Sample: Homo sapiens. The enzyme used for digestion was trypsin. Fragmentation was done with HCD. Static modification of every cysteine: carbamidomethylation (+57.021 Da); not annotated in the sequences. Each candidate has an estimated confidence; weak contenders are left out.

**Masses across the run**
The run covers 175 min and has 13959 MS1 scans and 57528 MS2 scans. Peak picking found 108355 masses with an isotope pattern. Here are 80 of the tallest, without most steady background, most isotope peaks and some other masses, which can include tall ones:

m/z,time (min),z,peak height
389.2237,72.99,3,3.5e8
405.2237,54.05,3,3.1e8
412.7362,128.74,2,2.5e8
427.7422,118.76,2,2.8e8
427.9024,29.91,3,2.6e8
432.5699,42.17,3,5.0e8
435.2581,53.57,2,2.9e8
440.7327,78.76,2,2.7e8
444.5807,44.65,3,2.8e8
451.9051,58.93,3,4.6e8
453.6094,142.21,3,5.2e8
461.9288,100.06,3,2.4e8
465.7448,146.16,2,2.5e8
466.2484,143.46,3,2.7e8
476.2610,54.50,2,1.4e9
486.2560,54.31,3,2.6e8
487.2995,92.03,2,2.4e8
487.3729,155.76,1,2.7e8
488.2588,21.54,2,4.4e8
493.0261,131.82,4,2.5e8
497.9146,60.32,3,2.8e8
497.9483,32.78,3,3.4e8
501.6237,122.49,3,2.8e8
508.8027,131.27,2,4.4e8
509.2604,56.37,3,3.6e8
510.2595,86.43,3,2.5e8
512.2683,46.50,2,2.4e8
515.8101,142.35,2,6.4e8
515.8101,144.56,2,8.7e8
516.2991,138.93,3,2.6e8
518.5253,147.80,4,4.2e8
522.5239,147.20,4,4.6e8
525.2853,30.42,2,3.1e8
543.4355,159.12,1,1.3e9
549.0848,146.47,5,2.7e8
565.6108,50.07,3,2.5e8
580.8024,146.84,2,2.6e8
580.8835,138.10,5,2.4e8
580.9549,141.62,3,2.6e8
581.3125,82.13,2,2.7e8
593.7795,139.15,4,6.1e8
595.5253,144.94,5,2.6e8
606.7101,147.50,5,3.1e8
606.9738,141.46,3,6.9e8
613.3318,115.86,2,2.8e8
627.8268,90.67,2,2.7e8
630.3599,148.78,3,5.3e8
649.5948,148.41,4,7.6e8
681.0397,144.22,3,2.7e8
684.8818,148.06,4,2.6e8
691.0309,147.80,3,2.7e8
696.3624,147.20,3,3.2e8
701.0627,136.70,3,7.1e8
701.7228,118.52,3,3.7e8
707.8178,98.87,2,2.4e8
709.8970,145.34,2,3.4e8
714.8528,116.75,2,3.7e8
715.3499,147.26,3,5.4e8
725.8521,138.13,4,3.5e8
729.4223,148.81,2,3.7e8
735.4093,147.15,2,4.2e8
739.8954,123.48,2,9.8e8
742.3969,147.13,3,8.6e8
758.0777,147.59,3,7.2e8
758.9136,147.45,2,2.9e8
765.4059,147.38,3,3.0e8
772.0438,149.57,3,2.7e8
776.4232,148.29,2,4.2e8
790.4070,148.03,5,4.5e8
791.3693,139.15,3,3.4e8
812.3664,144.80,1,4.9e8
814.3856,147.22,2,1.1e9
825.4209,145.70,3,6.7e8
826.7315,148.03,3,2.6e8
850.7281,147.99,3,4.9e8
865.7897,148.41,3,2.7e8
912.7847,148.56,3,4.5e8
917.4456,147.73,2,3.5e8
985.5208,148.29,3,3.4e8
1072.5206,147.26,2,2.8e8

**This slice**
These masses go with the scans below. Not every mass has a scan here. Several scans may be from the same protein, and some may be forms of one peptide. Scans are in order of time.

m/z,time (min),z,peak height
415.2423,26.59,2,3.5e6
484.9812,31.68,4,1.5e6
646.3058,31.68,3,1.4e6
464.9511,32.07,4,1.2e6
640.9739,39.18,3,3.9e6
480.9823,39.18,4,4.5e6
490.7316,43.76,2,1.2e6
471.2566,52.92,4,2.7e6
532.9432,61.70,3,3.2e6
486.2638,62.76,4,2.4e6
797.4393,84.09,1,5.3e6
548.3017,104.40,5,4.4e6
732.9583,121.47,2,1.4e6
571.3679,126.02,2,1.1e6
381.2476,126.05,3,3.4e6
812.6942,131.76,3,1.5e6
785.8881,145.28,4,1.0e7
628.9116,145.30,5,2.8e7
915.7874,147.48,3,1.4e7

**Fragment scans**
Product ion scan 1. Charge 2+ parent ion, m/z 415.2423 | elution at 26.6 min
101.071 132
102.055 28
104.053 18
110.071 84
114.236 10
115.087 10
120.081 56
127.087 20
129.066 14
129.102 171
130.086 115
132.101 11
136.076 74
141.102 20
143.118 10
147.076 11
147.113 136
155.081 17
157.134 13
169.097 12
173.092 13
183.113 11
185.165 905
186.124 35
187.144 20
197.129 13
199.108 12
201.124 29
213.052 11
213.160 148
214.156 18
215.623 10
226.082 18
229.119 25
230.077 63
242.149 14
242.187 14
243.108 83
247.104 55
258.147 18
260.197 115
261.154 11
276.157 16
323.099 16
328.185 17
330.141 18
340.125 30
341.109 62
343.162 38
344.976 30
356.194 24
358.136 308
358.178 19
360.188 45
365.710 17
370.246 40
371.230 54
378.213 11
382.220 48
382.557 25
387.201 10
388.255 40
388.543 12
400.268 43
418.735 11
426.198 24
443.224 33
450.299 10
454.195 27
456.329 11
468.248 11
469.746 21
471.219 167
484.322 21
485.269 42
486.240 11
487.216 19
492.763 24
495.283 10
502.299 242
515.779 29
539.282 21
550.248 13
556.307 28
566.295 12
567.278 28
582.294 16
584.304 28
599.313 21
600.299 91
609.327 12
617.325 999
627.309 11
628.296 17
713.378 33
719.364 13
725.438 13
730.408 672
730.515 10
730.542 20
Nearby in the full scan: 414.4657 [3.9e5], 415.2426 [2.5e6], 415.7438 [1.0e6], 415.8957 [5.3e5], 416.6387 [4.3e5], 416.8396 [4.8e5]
Interpretation: VLDNQIK
ID confidence: 99%
From: Citron Rho-interacting kinase (CIT, O14578)
Ion assignments: 617.325 -> y5; 185.165 -> a2; 730.408 -> y6; 358.136 -> DNQ internal; 502.299 -> y4; 129.102 -> y1-H2O; 471.219 -> LDNQ internal; 213.160 -> b2; 147.113 -> y1; 101.071 -> immonium Q; 260.197 -> y2; 130.086 -> y1-NH3; 600.299 -> y5-NH3; 243.108 -> NQ internal; 230.077 -> DN internal; 371.230 -> y3-NH3; 485.269 -> y4-NH3; 370.246 -> y3-H2O; 388.255 -> y3; 343.162 -> LDN internal; 713.378 -> y6-NH3; 201.124 -> LD-CO internal; 229.119 -> LD internal; 356.194 -> NQI internal; 599.313 -> y5-H2O; 214.156 -> QI-CO internal; 328.185 -> b3; 365.710 -> y6^2; 242.187 -> y2-H2O; 242.149 -> QI internal

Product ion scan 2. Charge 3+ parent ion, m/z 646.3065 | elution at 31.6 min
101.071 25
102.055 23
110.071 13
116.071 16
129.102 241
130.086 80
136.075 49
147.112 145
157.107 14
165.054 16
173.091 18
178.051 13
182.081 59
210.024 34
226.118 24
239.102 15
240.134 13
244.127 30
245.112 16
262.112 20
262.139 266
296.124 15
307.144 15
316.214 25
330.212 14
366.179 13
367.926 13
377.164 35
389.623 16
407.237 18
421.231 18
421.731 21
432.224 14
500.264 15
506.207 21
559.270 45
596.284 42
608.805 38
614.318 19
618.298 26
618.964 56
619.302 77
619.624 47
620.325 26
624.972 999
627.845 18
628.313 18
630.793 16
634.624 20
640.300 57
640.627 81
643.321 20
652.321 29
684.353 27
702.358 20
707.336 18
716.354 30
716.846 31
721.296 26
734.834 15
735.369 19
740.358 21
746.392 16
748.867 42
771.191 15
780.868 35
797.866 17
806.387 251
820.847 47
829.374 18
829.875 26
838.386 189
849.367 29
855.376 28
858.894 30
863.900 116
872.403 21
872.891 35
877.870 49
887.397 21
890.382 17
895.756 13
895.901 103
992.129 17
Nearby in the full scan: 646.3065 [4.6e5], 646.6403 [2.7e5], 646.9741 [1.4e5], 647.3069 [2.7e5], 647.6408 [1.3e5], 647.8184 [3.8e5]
Interpretation: RSLEQARM(+15.99)EVSQEDDK
ID confidence: 99%
From: Citron Rho-interacting kinase (CIT, O14578)
Ion assignments: 624.972 -> parent-CH4SO^3; 262.139 -> y2; 129.102 -> y1-H2O; 838.386 -> b14^2; 147.112 -> y1; 895.901 -> b15^2; 640.627 -> parent-NH3^3; 130.086 -> y1-NH3; 640.300 -> parent-H2O^3; 559.270 -> b9^2; 608.805 -> b10^2; 377.164 -> y3; 780.868 -> b13^2; 716.354 -> b12^2; 244.127 -> y2-H2O; 652.321 -> b11^2; 721.296 -> y6; 829.875 -> b14-NH3^2; 101.071 -> immonium Q; 102.055 -> immonium E; 887.397 -> b15-NH3^2; 506.207 -> y4; 643.321 -> b11-H2O^2; 614.318 -> b5; 421.231 -> b7^2; 829.374 -> b14-H2O^2; 707.336 -> b12-H2O^2; 245.112 -> y2-NH3

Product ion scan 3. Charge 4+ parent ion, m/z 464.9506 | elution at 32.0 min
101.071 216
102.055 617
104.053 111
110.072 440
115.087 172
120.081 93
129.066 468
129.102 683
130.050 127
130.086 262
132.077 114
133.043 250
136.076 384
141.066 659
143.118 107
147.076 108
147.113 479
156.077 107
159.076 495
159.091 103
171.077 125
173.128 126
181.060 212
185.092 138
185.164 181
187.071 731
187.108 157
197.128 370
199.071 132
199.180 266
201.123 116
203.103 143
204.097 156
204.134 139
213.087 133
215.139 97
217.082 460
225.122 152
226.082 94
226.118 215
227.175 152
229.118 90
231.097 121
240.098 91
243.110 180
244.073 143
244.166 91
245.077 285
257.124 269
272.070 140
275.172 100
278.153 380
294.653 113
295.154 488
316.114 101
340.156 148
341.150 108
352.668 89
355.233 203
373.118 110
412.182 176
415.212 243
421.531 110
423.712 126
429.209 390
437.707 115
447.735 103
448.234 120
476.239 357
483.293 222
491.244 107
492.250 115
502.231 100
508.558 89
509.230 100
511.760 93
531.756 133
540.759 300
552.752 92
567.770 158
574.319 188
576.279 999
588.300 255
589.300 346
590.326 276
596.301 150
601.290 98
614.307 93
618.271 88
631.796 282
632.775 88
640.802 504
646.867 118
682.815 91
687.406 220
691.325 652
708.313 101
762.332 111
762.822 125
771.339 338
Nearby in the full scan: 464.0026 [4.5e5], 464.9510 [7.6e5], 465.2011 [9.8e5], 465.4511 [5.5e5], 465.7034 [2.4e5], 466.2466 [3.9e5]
Interpretation: ADECTEAEGRHWHMK
ID confidence: 99%
From: Prickle-like protein 2 (PRICKLE2, Q7Z3G6) (or a close relative)
Ion assignments: 576.279 -> y9^2; 187.071 -> b2; 129.102 -> y1-H2O; 691.325 -> y11^2; 102.055 -> immonium E; 640.802 -> y10^2; 159.076 -> a2; 147.113 -> y1; 110.072 -> immonium H; 278.153 -> y2; 476.239 -> y7^2; 771.339 -> y12^2; 540.759 -> y8^2; 631.796 -> y10-H2O^2; 130.086 -> y1-NH3; 133.043 -> immonium C(cam); 415.212 -> y3; 567.770 -> y9-NH3^2; 531.756 -> y8-H2O^2; 762.822 -> y12-NH3^2; 762.332 -> y12-H2O^2; 104.053 -> immonium M; 159.091 -> immonium W; 316.114 -> b3; 601.290 -> y4; 682.815 -> y11-NH3^2

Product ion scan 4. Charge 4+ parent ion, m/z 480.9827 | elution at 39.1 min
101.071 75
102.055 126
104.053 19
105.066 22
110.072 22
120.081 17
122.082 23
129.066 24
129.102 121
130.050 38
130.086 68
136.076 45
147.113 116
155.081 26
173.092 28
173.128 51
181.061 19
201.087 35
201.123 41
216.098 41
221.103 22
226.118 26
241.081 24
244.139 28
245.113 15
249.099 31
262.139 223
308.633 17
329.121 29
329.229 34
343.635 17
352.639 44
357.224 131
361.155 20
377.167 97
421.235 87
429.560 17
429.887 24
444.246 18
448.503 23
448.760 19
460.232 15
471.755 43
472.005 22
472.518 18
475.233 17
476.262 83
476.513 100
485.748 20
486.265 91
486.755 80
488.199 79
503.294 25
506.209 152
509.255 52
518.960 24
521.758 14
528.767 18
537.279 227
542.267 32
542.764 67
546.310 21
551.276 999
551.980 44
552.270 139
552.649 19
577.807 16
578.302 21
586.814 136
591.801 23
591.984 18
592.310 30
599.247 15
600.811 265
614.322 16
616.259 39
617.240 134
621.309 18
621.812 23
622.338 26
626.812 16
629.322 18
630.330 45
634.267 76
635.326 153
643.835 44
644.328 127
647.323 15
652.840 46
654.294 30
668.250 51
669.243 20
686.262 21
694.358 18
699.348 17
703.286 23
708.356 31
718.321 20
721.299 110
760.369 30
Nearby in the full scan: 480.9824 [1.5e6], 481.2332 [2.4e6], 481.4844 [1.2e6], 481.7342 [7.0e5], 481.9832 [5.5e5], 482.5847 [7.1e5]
Compared with scan 2, this peptide measures about 16.00 Da lighter. Recurring here: that scan's b5, b7^2, y1, y2, y3, y4 and y6. Shifted by that mass, divided by the ion's charge: that scan's b9^2 to 551.276, b10^2 to 600.811, b11^2 to 644.328, b12^2 to 708.356.
Interpretation: RSLEQARMEVSQEDDK
ID confidence: 99%
From: Citron Rho-interacting kinase (CIT, O14578)
Ion assignments: 551.276 -> b9^2; 600.811 -> b10^2; 262.139 -> y2; 635.326 -> b11-H2O^2; 506.209 -> y4; 617.240 -> y5-NH3; 357.224 -> b3; 644.328 -> b11^2; 102.055 -> immonium E; 129.102 -> y1-H2O; 147.113 -> y1; 721.299 -> y6; 377.167 -> y3; 486.265 -> b4; 421.235 -> b7^2; 486.755 -> b8^2; 488.199 -> y4-H2O; 634.267 -> y5; 101.071 -> immonium Q; 130.086 -> y1-NH3; 542.764 -> b9-NH3^2; 173.128 -> SL-CO internal; 352.639 -> y6-NH3^2; 201.123 -> SL internal; 216.098 -> SQ internal; 616.259 -> y5-H2O; 329.229 -> a3; 542.267 -> b9-H2O^2; 708.356 -> b12^2; 654.294 -> y11^2; 244.139 -> b2; 429.887 -> b11^3; 591.801 -> b10-H2O^2; 703.286 -> y6-H2O; 718.321 -> y12^2; 361.155 -> y6^2; 104.053 -> immonium M; 699.348 -> b12-H2O^2; 308.633 -> y5-H2O^2; 614.322 -> b5; 245.113 -> y2-NH3

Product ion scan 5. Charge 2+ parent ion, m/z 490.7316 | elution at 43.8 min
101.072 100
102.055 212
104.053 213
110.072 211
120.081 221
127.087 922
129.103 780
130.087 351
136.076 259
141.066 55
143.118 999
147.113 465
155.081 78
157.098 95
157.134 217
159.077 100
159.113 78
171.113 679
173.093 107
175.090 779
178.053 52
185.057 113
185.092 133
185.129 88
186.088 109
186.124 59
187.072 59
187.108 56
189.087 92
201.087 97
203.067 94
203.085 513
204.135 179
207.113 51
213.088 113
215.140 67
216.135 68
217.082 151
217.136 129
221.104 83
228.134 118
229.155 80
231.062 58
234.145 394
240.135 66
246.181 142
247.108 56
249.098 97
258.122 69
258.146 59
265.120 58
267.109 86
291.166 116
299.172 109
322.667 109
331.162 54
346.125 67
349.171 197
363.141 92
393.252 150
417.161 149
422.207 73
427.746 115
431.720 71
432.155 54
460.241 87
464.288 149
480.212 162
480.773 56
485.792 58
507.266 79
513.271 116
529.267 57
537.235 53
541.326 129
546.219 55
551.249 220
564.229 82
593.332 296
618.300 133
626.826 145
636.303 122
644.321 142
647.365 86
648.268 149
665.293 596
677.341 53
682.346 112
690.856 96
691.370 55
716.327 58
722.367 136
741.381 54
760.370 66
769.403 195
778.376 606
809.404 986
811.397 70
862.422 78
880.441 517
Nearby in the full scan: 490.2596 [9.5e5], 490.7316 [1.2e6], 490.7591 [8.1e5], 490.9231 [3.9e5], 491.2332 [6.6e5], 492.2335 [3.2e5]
Interpretation: AMINAMDSK
ID confidence: 99%
From: Citron Rho-interacting kinase (CIT, O14578)
Ion assignments: 129.103 -> y1-H2O; 175.090 -> a2; 778.376 -> y7; 665.293 -> y6; 203.085 -> b2; 147.113 -> y1; 234.145 -> y2; 130.087 -> y1-NH3; 551.249 -> y5; 104.053 -> immonium M; 349.171 -> y3; 480.212 -> y4; 648.268 -> y6-NH3; 299.172 -> INA internal; 216.135 -> y2-H2O; 760.370 -> y7-H2O; 331.162 -> y3-H2O; 432.155 -> NAMD internal

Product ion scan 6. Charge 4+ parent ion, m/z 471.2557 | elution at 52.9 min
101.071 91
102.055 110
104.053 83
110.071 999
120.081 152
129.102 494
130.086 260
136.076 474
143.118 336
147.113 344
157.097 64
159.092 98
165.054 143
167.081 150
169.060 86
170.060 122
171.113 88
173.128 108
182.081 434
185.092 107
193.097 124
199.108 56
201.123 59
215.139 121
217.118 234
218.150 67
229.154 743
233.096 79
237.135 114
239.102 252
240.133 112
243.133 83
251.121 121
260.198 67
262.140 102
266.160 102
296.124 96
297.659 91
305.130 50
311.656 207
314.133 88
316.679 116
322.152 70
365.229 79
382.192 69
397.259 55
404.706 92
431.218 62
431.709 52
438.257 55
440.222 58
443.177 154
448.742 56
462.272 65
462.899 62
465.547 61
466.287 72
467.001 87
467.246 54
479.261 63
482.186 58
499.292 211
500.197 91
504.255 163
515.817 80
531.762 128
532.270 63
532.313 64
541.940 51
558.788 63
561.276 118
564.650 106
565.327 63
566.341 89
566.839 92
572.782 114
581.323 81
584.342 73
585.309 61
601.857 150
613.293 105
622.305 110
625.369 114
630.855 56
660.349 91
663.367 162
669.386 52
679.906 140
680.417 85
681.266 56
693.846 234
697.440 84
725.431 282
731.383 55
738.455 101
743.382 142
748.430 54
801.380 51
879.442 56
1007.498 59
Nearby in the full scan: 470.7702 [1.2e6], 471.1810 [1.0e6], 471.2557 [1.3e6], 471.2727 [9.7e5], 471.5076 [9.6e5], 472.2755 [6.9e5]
Interpretation: HREAQVSAQHLEVHLK
ID confidence: 99%
From: Citron Rho-interacting kinase (CIT, O14578)
Ion assignments: 110.071 -> immonium H; 129.102 -> y1-H2O; 147.113 -> y1; 130.086 -> y1-NH3; 693.846 -> b12^2; 311.656 -> b5^2; 504.255 -> b9^2; 743.382 -> b13^2; 572.782 -> b10^2; 625.369 -> y5; 102.055 -> immonium E; 622.305 -> b5; 738.455 -> y6; 404.706 -> b7^2; 101.071 -> immonium Q; 467.001 -> parent-NH3^4; 581.323 -> y10^2; 382.192 -> b10^3; 260.198 -> y2; 479.261 -> HLEV internal; 431.218 -> b8-H2O^2; 462.899 -> b12^3; 1007.498 -> b9; 440.222 -> b8^2; 630.855 -> y11^2; 879.442 -> b8; 438.257 -> y7^2; 397.259 -> y3; 431.709 -> b8-NH3^2

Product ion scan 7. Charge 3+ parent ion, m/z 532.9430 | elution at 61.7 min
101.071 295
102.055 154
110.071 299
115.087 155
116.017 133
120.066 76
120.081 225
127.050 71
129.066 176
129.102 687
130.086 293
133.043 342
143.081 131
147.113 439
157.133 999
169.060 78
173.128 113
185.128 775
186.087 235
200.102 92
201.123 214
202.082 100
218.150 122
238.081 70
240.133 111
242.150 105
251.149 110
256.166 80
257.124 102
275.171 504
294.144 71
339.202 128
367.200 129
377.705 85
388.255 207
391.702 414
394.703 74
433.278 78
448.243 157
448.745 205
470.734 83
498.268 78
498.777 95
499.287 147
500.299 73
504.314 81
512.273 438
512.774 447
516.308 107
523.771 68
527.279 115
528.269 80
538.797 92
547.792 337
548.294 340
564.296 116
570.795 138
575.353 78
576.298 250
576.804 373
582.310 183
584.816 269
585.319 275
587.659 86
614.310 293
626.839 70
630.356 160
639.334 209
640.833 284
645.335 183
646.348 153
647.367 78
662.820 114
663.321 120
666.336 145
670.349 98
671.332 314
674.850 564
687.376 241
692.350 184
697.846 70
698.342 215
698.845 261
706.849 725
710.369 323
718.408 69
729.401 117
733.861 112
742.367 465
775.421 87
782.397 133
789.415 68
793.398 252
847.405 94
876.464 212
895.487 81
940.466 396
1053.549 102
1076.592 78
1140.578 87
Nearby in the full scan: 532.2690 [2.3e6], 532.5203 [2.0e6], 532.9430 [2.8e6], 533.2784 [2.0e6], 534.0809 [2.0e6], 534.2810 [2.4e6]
Interpretation: LAANSSLFTQRNM(+15.99)K
ID confidence: 99%
From: Citron Rho-interacting kinase (CIT, O14578)
Ion assignments: 157.133 -> a2; 185.128 -> b2; 706.849 -> y12^2; 129.102 -> y1-H2O; 674.850 -> y12-CH4SO^2; 742.367 -> y13^2; 147.113 -> y1; 940.466 -> y7; 710.369 -> y13-CH4SO^2; 671.332 -> y11^2; 101.071 -> immonium Q; 614.310 -> y10^2; 130.086 -> y1-NH3; 698.845 -> y12-NH3^2 M+1; 793.398 -> y6; 120.081 -> immonium F; 698.342 -> y12-NH3^2; 876.464 -> y7-CH4SO; 639.334 -> y11-CH4SO^2; 692.350 -> y5; 582.310 -> y10-CH4SO^2; 570.795 -> y9^2; 663.321 -> y11-NH3^2 M+1; 729.401 -> y6-CH4SO; 564.296 -> y4; 527.279 -> y8^2; 662.820 -> y11-NH3^2; 733.861 -> y13-NH3^2; 257.124 -> AAN internal; 1053.549 -> y8; 538.797 -> y9-CH4SO^2; 1140.578 -> y9; 470.734 -> y7^2; 256.166 -> b3; 697.846 -> y12-H2O^2

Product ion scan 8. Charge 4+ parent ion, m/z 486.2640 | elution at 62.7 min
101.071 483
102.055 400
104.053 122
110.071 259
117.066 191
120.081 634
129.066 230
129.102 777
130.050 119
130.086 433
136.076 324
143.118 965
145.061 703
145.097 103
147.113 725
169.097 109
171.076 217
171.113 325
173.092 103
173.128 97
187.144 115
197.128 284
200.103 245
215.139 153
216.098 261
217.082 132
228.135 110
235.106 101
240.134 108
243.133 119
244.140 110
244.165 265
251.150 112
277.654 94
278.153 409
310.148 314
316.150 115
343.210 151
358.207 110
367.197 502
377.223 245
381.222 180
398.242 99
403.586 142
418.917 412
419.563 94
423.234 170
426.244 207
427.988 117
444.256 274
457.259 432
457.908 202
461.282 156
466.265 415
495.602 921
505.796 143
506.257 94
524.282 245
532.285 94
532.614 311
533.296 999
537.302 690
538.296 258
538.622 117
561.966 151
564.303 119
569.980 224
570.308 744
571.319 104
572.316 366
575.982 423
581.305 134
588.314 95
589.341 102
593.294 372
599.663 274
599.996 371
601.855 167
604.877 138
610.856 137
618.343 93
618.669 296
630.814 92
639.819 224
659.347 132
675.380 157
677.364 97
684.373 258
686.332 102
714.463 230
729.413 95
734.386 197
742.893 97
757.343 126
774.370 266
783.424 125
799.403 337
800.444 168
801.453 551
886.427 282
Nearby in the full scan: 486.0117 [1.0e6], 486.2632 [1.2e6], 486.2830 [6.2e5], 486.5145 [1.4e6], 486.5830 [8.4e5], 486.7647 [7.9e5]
Interpretation: ATHIKLPRTTTESEVMK
ID confidence: 99%
From: C-1-tetrahydrofolate synthase, cytoplasmic (MTHFD1, P11586)
Ion assignments: 129.102 -> y1-H2O; 147.113 -> y1; 130.086 -> y1-NH3; 278.153 -> y2; 102.055 -> immonium E; 593.294 -> y5; 310.148 -> b3; 110.071 -> immonium H; 377.223 -> y3; 639.819 -> y11^2; 423.234 -> b4; 601.855 -> b11-H2O^2; 675.380 -> b12^2; 610.856 -> b11^2; 783.424 -> b14^2; 104.053 -> immonium M; 173.092 -> b2; 145.097 -> a2; 506.257 -> y4; 630.814 -> y11-H2O^2

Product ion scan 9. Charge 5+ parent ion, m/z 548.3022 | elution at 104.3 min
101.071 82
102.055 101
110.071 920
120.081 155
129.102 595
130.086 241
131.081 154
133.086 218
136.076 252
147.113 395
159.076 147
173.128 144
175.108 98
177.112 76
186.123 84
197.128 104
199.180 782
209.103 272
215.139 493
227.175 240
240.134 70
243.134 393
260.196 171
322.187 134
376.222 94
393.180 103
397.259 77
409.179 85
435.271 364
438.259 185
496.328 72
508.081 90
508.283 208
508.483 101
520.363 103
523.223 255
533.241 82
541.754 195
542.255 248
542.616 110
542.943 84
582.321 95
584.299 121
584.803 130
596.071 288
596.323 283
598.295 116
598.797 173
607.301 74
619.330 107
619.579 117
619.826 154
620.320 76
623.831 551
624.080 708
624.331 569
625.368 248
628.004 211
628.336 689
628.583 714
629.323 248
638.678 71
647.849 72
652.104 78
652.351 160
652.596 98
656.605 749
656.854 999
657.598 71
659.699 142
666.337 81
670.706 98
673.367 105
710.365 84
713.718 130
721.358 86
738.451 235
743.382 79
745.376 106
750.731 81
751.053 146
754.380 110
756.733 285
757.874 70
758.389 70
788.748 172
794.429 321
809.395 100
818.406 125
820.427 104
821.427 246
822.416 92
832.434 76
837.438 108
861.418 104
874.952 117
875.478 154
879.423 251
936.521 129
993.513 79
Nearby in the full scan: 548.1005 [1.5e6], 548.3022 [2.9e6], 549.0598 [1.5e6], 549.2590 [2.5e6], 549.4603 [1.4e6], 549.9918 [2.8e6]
Interpretation: ILELEEKHREAQVSAQHLEVHLK with an M+1 precursor
ID confidence: 95%
From: a variant or close relative of Citron Rho-interacting kinase (CIT, O14578)
Ion assignments: 110.071 -> immonium H; 199.180 -> a2; 628.336 -> y16^3 M+1; 129.102 -> y1-H2O; 147.113 -> y1; 794.429 -> y20^3; 756.733 -> y19^3; 625.368 -> y5; 130.086 -> y1-NH3; 227.175 -> b2; 738.451 -> y6; 628.004 -> y16^3; 438.259 -> y7^2; 260.196 -> y2; 713.718 -> y18^3; 837.438 -> y21^3; 102.055 -> immonium E; 670.706 -> y17^3; 582.321 -> y15^3; 101.071 -> immonium Q; 397.259 -> y3; 496.328 -> y4

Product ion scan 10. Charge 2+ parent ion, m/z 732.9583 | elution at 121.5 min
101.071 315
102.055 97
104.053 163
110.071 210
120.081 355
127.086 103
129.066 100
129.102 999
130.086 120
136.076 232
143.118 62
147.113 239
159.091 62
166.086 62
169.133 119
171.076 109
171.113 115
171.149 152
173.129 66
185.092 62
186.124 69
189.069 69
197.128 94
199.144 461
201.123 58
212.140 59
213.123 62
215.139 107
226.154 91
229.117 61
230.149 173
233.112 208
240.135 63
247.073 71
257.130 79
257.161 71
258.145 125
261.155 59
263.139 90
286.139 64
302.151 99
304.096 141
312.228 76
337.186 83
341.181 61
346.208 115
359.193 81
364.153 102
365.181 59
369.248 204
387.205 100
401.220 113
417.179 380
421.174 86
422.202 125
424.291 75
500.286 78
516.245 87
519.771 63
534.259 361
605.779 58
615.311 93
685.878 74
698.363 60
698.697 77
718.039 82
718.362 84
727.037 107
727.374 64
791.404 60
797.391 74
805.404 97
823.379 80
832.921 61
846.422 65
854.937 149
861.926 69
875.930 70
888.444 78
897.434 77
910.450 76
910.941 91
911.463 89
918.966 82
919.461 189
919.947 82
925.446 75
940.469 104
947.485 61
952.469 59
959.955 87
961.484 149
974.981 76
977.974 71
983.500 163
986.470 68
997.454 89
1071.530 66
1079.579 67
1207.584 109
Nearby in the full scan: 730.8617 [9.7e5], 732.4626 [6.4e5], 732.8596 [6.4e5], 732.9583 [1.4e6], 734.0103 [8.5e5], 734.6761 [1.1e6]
Interpretation: unassigned

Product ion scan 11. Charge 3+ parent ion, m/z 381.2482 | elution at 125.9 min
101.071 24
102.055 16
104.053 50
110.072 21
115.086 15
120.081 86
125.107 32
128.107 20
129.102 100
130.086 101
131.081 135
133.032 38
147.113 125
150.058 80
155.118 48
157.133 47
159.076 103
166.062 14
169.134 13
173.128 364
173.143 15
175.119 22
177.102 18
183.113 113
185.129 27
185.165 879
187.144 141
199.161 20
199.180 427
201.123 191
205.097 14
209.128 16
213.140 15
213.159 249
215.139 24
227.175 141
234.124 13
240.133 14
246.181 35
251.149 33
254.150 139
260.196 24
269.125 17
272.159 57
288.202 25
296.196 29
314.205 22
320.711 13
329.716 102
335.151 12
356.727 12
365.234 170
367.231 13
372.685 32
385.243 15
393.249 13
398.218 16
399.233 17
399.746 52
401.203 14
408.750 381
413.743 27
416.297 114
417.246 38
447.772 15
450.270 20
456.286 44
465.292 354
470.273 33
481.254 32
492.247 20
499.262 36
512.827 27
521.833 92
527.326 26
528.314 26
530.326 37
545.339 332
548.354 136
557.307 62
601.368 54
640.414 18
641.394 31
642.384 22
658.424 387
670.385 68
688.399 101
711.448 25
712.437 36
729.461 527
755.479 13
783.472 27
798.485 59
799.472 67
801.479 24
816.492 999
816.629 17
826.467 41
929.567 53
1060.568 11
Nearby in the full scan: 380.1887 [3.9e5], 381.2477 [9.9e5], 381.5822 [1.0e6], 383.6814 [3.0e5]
Interpretation: VLLSALERLK
ID confidence: 99%
From: C-1-tetrahydrofolate synthase, cytoplasmic (MTHFD1, P11586)
Ion assignments: 816.492 -> y7; 185.165 -> a2; 729.461 -> y6; 199.180 -> LL-CO internal; 658.424 -> y5; 408.750 -> y7^2; 173.128 -> LS-CO internal; 465.292 -> y8^2; 545.339 -> y4; 213.159 -> b2; 201.123 -> LS internal; 365.234 -> y6^2; 227.175 -> LL internal; 254.150 -> LSA-H2O internal; 131.081 -> SA-CO internal; 147.113 -> y1; 416.297 -> y3; 183.113 -> LS-H2O internal; 159.076 -> SA internal; 329.716 -> y5^2; 130.086 -> y1-NH3; 129.102 -> y1-H2O; 521.833 -> y9^2; 799.472 -> y7-NH3; 798.485 -> y7-H2O; 272.159 -> LSA internal; 929.567 -> y8; 399.746 -> y7-H2O^2; 157.133 -> AL-CO internal; 456.286 -> y8-H2O^2; 712.437 -> y6-NH3; 470.273 -> ALER internal; 641.394 -> y5-NH3; 296.196 -> LLS-H2O internal; 512.827 -> y9-H2O^2; 185.129 -> AL internal; 527.326 -> y4-H2O; 528.314 -> y4-NH3; 711.448 -> y6-H2O; 260.196 -> y2; 314.205 -> LLS internal; 640.414 -> y5-H2O; 399.233 -> LER internal; 102.055 -> immonium E; 385.243 -> LLSA internal; 401.203 -> SALE internal; 320.711 -> y5-H2O^2

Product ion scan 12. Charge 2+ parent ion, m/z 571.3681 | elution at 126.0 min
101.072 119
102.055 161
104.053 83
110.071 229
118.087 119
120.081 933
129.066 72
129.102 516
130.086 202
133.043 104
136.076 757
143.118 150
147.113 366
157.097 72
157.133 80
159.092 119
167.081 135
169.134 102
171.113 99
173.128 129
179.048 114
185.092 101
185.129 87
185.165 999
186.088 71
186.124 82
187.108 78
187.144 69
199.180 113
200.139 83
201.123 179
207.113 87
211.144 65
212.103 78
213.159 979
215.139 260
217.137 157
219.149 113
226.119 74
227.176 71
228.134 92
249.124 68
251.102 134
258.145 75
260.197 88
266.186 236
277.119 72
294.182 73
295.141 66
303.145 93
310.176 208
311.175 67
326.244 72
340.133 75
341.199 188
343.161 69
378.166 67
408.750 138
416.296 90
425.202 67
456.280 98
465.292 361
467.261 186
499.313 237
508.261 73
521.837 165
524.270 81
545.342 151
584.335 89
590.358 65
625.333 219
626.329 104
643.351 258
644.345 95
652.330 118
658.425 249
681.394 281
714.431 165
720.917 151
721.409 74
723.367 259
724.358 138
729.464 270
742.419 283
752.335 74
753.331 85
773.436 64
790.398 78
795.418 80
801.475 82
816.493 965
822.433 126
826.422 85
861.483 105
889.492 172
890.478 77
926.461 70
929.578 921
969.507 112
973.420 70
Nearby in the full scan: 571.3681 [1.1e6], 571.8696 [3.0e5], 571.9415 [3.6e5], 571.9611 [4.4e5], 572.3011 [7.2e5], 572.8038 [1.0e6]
Same neutral mass as scan 11, at another charge and at about the same time. Shared peaks include that scan's y4, y5, y6, y7, y7^2, y8, y8^2 and y9^2.
Interpretation: VLLSALERLK
ID confidence: 99%
From: C-1-tetrahydrofolate synthase, cytoplasmic (MTHFD1, P11586)
Ion assignments: 185.165 -> a2; 213.159 -> b2; 816.493 -> y7; 929.578 -> y8; 129.102 -> y1-H2O; 147.113 -> y1; 465.292 -> y8^2; 729.464 -> y6; 658.425 -> y5; 130.086 -> y1-NH3; 521.837 -> y9^2; 102.055 -> immonium E; 545.342 -> y4; 408.750 -> y7^2; 416.296 -> y3; 260.197 -> y2; 326.244 -> b3

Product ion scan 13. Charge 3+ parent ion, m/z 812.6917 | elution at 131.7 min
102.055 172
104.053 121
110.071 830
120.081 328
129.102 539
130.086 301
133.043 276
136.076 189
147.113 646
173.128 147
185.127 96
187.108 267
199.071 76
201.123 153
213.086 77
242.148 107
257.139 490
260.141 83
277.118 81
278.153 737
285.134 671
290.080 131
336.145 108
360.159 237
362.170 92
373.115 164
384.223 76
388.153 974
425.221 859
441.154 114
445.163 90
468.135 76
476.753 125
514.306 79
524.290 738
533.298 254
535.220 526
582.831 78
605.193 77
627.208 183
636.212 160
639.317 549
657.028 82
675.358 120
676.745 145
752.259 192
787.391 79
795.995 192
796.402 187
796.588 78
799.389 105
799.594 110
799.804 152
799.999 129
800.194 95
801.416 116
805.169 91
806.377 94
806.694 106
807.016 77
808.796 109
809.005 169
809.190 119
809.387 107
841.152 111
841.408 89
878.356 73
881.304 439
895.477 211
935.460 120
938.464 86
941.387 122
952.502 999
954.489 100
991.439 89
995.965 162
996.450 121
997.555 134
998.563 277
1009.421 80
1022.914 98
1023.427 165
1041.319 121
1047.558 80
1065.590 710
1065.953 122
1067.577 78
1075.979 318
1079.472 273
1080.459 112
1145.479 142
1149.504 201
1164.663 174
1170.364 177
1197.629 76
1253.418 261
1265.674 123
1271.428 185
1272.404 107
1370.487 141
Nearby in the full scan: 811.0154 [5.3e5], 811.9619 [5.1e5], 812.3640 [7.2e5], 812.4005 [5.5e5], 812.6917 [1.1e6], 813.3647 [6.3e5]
Interpretation: HFCCFECETVLGGQRYIMK with an M+1 precursor
ID confidence: 90%
From: Prickle-like protein 2 (PRICKLE2, Q7Z3G6)
Ion assignments: 952.502 -> y8; 110.071 -> immonium H; 278.153 -> y2; 1065.590 -> y9; 285.134 -> b2; 147.113 -> y1; 129.102 -> y1-H2O; 257.139 -> a2; 881.304 -> b6; 120.081 -> immonium F; 1075.979 -> y17^2; 130.086 -> y1-NH3; 133.043 -> immonium C(cam); 1079.472 -> b17^2; 1253.418 -> b9-H2O; 533.298 -> y9^2; 895.477 -> y7; 1149.504 -> y18^2; 752.259 -> b5; 136.076 -> immonium Y; 1271.428 -> b9; 627.208 -> b9-H2O^2; 1170.364 -> b8; 1164.663 -> y10; 102.055 -> immonium E; 995.965 -> y16^2; 636.212 -> b9^2; 201.123 -> TV internal; 173.128 -> TV-CO internal; 676.745 -> b10-H2O^2; 1370.487 -> b10; 290.080 -> EC internal; 476.753 -> y8^2; 941.387 -> b15^2; 104.053 -> immonium M; 1041.319 -> b7; 935.460 -> y8-NH3; 441.154 -> b6^2; 806.694 -> parent-NH3^3; 1022.914 -> b16^2; 445.163 -> b3; 260.141 -> y2-H2O; 277.118 -> FE internal; 582.831 -> y10^2; 605.193 -> b4; 468.135 -> FCC internal

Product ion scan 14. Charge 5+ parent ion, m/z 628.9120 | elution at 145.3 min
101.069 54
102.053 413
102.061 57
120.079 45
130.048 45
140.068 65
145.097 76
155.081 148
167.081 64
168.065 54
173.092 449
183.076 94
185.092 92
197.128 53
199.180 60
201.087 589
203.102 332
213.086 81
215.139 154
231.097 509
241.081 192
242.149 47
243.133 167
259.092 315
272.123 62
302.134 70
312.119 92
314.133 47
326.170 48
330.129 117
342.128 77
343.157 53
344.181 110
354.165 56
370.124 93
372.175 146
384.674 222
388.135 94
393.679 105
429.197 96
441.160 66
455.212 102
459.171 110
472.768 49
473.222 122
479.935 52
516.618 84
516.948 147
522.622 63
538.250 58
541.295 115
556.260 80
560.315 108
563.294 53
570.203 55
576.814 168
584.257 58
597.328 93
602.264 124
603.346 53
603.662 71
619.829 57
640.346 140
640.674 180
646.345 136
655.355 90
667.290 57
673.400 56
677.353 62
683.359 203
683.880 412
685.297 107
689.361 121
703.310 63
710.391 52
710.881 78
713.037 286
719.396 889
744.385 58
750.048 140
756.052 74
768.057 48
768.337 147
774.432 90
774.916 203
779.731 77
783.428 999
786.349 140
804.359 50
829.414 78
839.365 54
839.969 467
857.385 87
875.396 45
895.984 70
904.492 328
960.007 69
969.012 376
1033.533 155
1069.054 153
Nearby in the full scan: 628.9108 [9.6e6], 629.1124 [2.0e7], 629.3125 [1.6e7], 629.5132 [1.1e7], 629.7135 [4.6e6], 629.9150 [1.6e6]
Interpretation: TELEETTAEAEEEIQALTAHRDEIQRK
ID confidence: 99%
From: Citron Rho-interacting kinase (CIT, O14578)
Ion assignments: 783.428 -> y13^2; 719.396 -> y12^2; 201.087 -> AE internal; 231.097 -> b2; 839.969 -> y14^2; 173.092 -> TA internal; 102.053 -> immonium E; 683.880 -> y11^2; 969.012 -> y16^2; 203.102 -> a2; 904.492 -> y15^2; 259.092 -> EE internal; 713.037 -> y18^3; 774.916 -> y13-NH3^2; 241.081 -> EE-H2O internal; 576.814 -> y9^2; 243.133 -> EL internal; 1033.533 -> y17^2; 215.139 -> LT internal; 1069.054 -> y18^2; 155.081 -> TA-H2O internal; 372.175 -> ELE internal; 786.349 -> b7-H2O; 646.345 -> y16^3; 602.264 -> b5; 473.222 -> b4; 689.361 -> y17^3; 330.129 -> EAE internal; 541.295 -> y8^2; 459.171 -> EAEE internal; 344.181 -> b3; 560.315 -> y14^3; 685.297 -> b6-H2O; 455.212 -> b4-H2O; 183.076 -> AE-H2O internal; 388.135 -> EEE internal; 370.124 -> EEE-H2O internal; 312.119 -> EAE-H2O internal; 857.385 -> b8-H2O; 213.086 -> b2-H2O; 710.881 -> y12-NH3^2; 779.731 -> y20^3; 145.097 -> TA-CO internal; 756.052 -> y19^3; 302.134 -> TAE internal; 895.984 -> y15-NH3^2; 960.007 -> y16-H2O^2; 522.622 -> y13^3; 703.310 -> b6; 272.123 -> AEA internal; 584.257 -> b5-H2O; 354.165 -> ELE-H2O internal; 673.400 -> y5; 101.069 -> immonium Q; 197.128 -> LT-H2O internal; 710.391 -> y12-H2O^2; 479.935 -> y12^3; 804.359 -> b7; 472.768 -> y7^2; 326.170 -> b3-H2O; 242.149 -> IQ internal; 875.396 -> b8

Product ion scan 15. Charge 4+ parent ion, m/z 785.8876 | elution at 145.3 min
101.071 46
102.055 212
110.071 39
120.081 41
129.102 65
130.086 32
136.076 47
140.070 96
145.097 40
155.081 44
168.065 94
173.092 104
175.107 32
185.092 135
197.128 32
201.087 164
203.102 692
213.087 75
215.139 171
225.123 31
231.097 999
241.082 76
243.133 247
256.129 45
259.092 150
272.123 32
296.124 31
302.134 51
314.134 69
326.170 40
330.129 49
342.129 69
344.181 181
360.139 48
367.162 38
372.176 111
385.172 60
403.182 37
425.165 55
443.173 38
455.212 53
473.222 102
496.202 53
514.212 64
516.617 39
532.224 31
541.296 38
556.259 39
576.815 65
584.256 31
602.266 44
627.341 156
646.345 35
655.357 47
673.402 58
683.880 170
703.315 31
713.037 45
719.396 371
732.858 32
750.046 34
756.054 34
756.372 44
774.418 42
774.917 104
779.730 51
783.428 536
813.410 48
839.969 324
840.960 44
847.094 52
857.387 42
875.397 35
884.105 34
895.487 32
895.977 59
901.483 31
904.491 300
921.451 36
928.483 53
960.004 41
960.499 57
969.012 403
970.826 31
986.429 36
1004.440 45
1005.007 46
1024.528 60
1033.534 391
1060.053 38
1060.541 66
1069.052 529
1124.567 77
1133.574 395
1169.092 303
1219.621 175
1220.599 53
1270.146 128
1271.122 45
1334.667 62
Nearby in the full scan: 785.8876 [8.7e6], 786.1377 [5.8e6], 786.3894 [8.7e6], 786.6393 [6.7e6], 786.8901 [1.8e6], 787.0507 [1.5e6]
Same neutral mass as scan 14, at another charge and at about the same time. Recurring here: scan 14's y15^2, y16^2, y16^3, y17^2, y18^2, y18^3, y19^3 and y20^3.
Interpretation: TELEETTAEAEEEIQALTAHRDEIQRK
ID confidence: 99%
From: Citron Rho-interacting kinase (CIT, O14578)
Ion assignments: 231.097 -> b2; 203.102 -> a2; 783.428 -> y13^2; 1069.052 -> y18^2; 969.012 -> y16^2; 1133.574 -> y19^2; 1033.534 -> y17^2; 719.396 -> y12^2; 839.969 -> y14^2; 1169.092 -> y20^2; 904.491 -> y15^2; 243.133 -> EL internal; 102.055 -> immonium E; 344.181 -> b3; 1219.621 -> y21^2; 215.139 -> LT internal; 683.880 -> y11^2; 201.087 -> AE internal; 627.341 -> y10^2; 259.092 -> EE internal; 1270.146 -> y22^2; 372.176 -> ELE internal; 774.917 -> y13-NH3^2; 173.092 -> TA internal; 473.222 -> b4; 1124.567 -> y19-H2O^2; 241.082 -> EE-H2O internal; 213.087 -> b2-H2O; 342.129 -> EET-H2O internal; 1060.541 -> y18-NH3^2; 129.102 -> y1-H2O; 576.815 -> y9^2; 1334.667 -> y23^2; 1024.528 -> y17-H2O^2; 895.977 -> y15-NH3^2; 673.402 -> y5; 960.499 -> y16-NH3^2; 455.212 -> b4-H2O; 847.094 -> y22^3; 779.730 -> y20^3; 302.134 -> TAE internal; 330.129 -> EAE internal; 360.139 -> EET internal; 813.410 -> y21^3; 101.071 -> immonium Q; 1004.440 -> b9; 713.037 -> y18^3; 602.266 -> b5; 155.081 -> TA-H2O internal; 857.387 -> b8-H2O; 774.418 -> y13-H2O^2; 960.004 -> y16-H2O^2; 145.097 -> TA-CO internal; 326.170 -> b3-H2O; 110.071 -> immonium H; 541.296 -> y8^2; 1060.053 -> y18-H2O^2; 403.182 -> ETTA internal; 986.429 -> b9-H2O; 646.345 -> y16^3; 875.397 -> b8; 756.054 -> y19^3; 130.086 -> y1-NH3; 895.487 -> y15-H2O^2; 272.123 -> AEA internal; 197.128 -> LT-H2O internal; 584.256 -> b5-H2O; 970.826 -> y25^3; 225.123 -> EL-H2O internal; 703.315 -> b6

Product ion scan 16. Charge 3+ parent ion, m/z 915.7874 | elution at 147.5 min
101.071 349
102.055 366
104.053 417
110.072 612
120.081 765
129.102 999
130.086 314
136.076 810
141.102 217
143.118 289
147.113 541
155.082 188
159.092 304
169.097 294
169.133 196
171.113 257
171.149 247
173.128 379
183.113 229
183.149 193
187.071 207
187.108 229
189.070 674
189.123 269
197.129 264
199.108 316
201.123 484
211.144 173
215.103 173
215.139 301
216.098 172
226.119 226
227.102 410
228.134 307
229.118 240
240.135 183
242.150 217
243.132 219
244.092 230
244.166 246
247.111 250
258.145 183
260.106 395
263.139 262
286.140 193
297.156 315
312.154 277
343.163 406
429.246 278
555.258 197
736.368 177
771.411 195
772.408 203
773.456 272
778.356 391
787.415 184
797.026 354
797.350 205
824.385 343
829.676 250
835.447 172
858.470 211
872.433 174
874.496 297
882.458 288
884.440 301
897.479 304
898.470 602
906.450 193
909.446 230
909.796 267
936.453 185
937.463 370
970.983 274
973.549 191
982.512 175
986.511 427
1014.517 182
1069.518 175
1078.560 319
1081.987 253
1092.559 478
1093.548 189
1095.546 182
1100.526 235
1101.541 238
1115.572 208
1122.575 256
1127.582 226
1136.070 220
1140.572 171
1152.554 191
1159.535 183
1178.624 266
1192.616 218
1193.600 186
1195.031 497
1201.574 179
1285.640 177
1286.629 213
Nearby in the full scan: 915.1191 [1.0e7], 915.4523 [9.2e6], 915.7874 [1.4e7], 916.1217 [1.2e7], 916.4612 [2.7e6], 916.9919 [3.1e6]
Interpretation: ASETQRSLLEQDLATYITECSSLK with an M+2 precursor
ID confidence: 90%
From: Citron Rho-interacting kinase (CIT, O14578)
Ion assignments: 129.102 -> y1-H2O; 136.076 -> immonium Y; 147.113 -> y1; 986.511 -> b9; 937.463 -> y8; 102.055 -> immonium E; 101.071 -> immonium Q; 824.385 -> y7; 130.086 -> y1-NH3; 1100.526 -> y9; 909.446 -> parent-NH3^3; 1115.572 -> b10; 1201.574 -> y10; 736.368 -> b13^2

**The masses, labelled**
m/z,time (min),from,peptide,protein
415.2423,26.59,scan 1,VLDNQIK,CIT
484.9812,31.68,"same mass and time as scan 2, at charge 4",RSLEQARM(+15.99)EVSQEDDK,CIT
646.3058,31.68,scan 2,RSLEQARM(+15.99)EVSQEDDK,CIT
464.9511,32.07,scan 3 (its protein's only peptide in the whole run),ADECTEAEGRHWHMK,PRICKLE2 (or a close relative) (rests on one peptide)
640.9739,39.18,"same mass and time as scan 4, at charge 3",RSLEQARMEVSQEDDK,CIT
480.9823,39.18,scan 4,RSLEQARMEVSQEDDK,CIT
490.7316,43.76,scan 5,AMINAMDSK,CIT
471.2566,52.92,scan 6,HREAQVSAQHLEVHLK,CIT
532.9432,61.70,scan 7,LAANSSLFTQRNM(+15.99)K,CIT
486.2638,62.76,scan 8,ATHIKLPRTTTESEVMK,MTHFD1
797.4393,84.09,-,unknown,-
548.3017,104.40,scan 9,ILELEEKHREAQVSAQHLEVHLK with an M+1 precursor,a variant or close relative of CIT
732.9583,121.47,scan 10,unknown,-
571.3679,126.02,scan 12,VLLSALERLK,MTHFD1
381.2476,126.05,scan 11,VLLSALERLK,MTHFD1
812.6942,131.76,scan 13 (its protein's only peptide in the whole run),HFCCFECETVLGGQRYIMK with an M+1 precursor,PRICKLE2 (rests on one peptide)
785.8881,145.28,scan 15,TELEETTAEAEEEIQALTAHRDEIQRK,CIT
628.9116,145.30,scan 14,TELEETTAEAEEEIQALTAHRDEIQRK,CIT
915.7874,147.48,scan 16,ASETQRSLLEQDLATYITECSSLK with an M+2 precursor,CIT

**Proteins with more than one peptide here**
- Scans 1, 2, 4, 5, 6, 7, 9, 14, 15 and 16: 8 peptides of Citron Rho-interacting kinase (CIT, O14578) or of its close relatives.
- Scans 3 and 13: 2 peptides of Prickle-like protein 2 (PRICKLE2, Q7Z3G6). These scans cover residues 204-237 of its 844 residues. 1 of the peptides could also come from a close relative.
- Scans 8, 11 and 12: 2 peptides of C-1-tetrahydrofolate synthase, cytoplasmic (MTHFD1, P11586). These scans cover residues 67-83 and 355-364 of its 935 residues.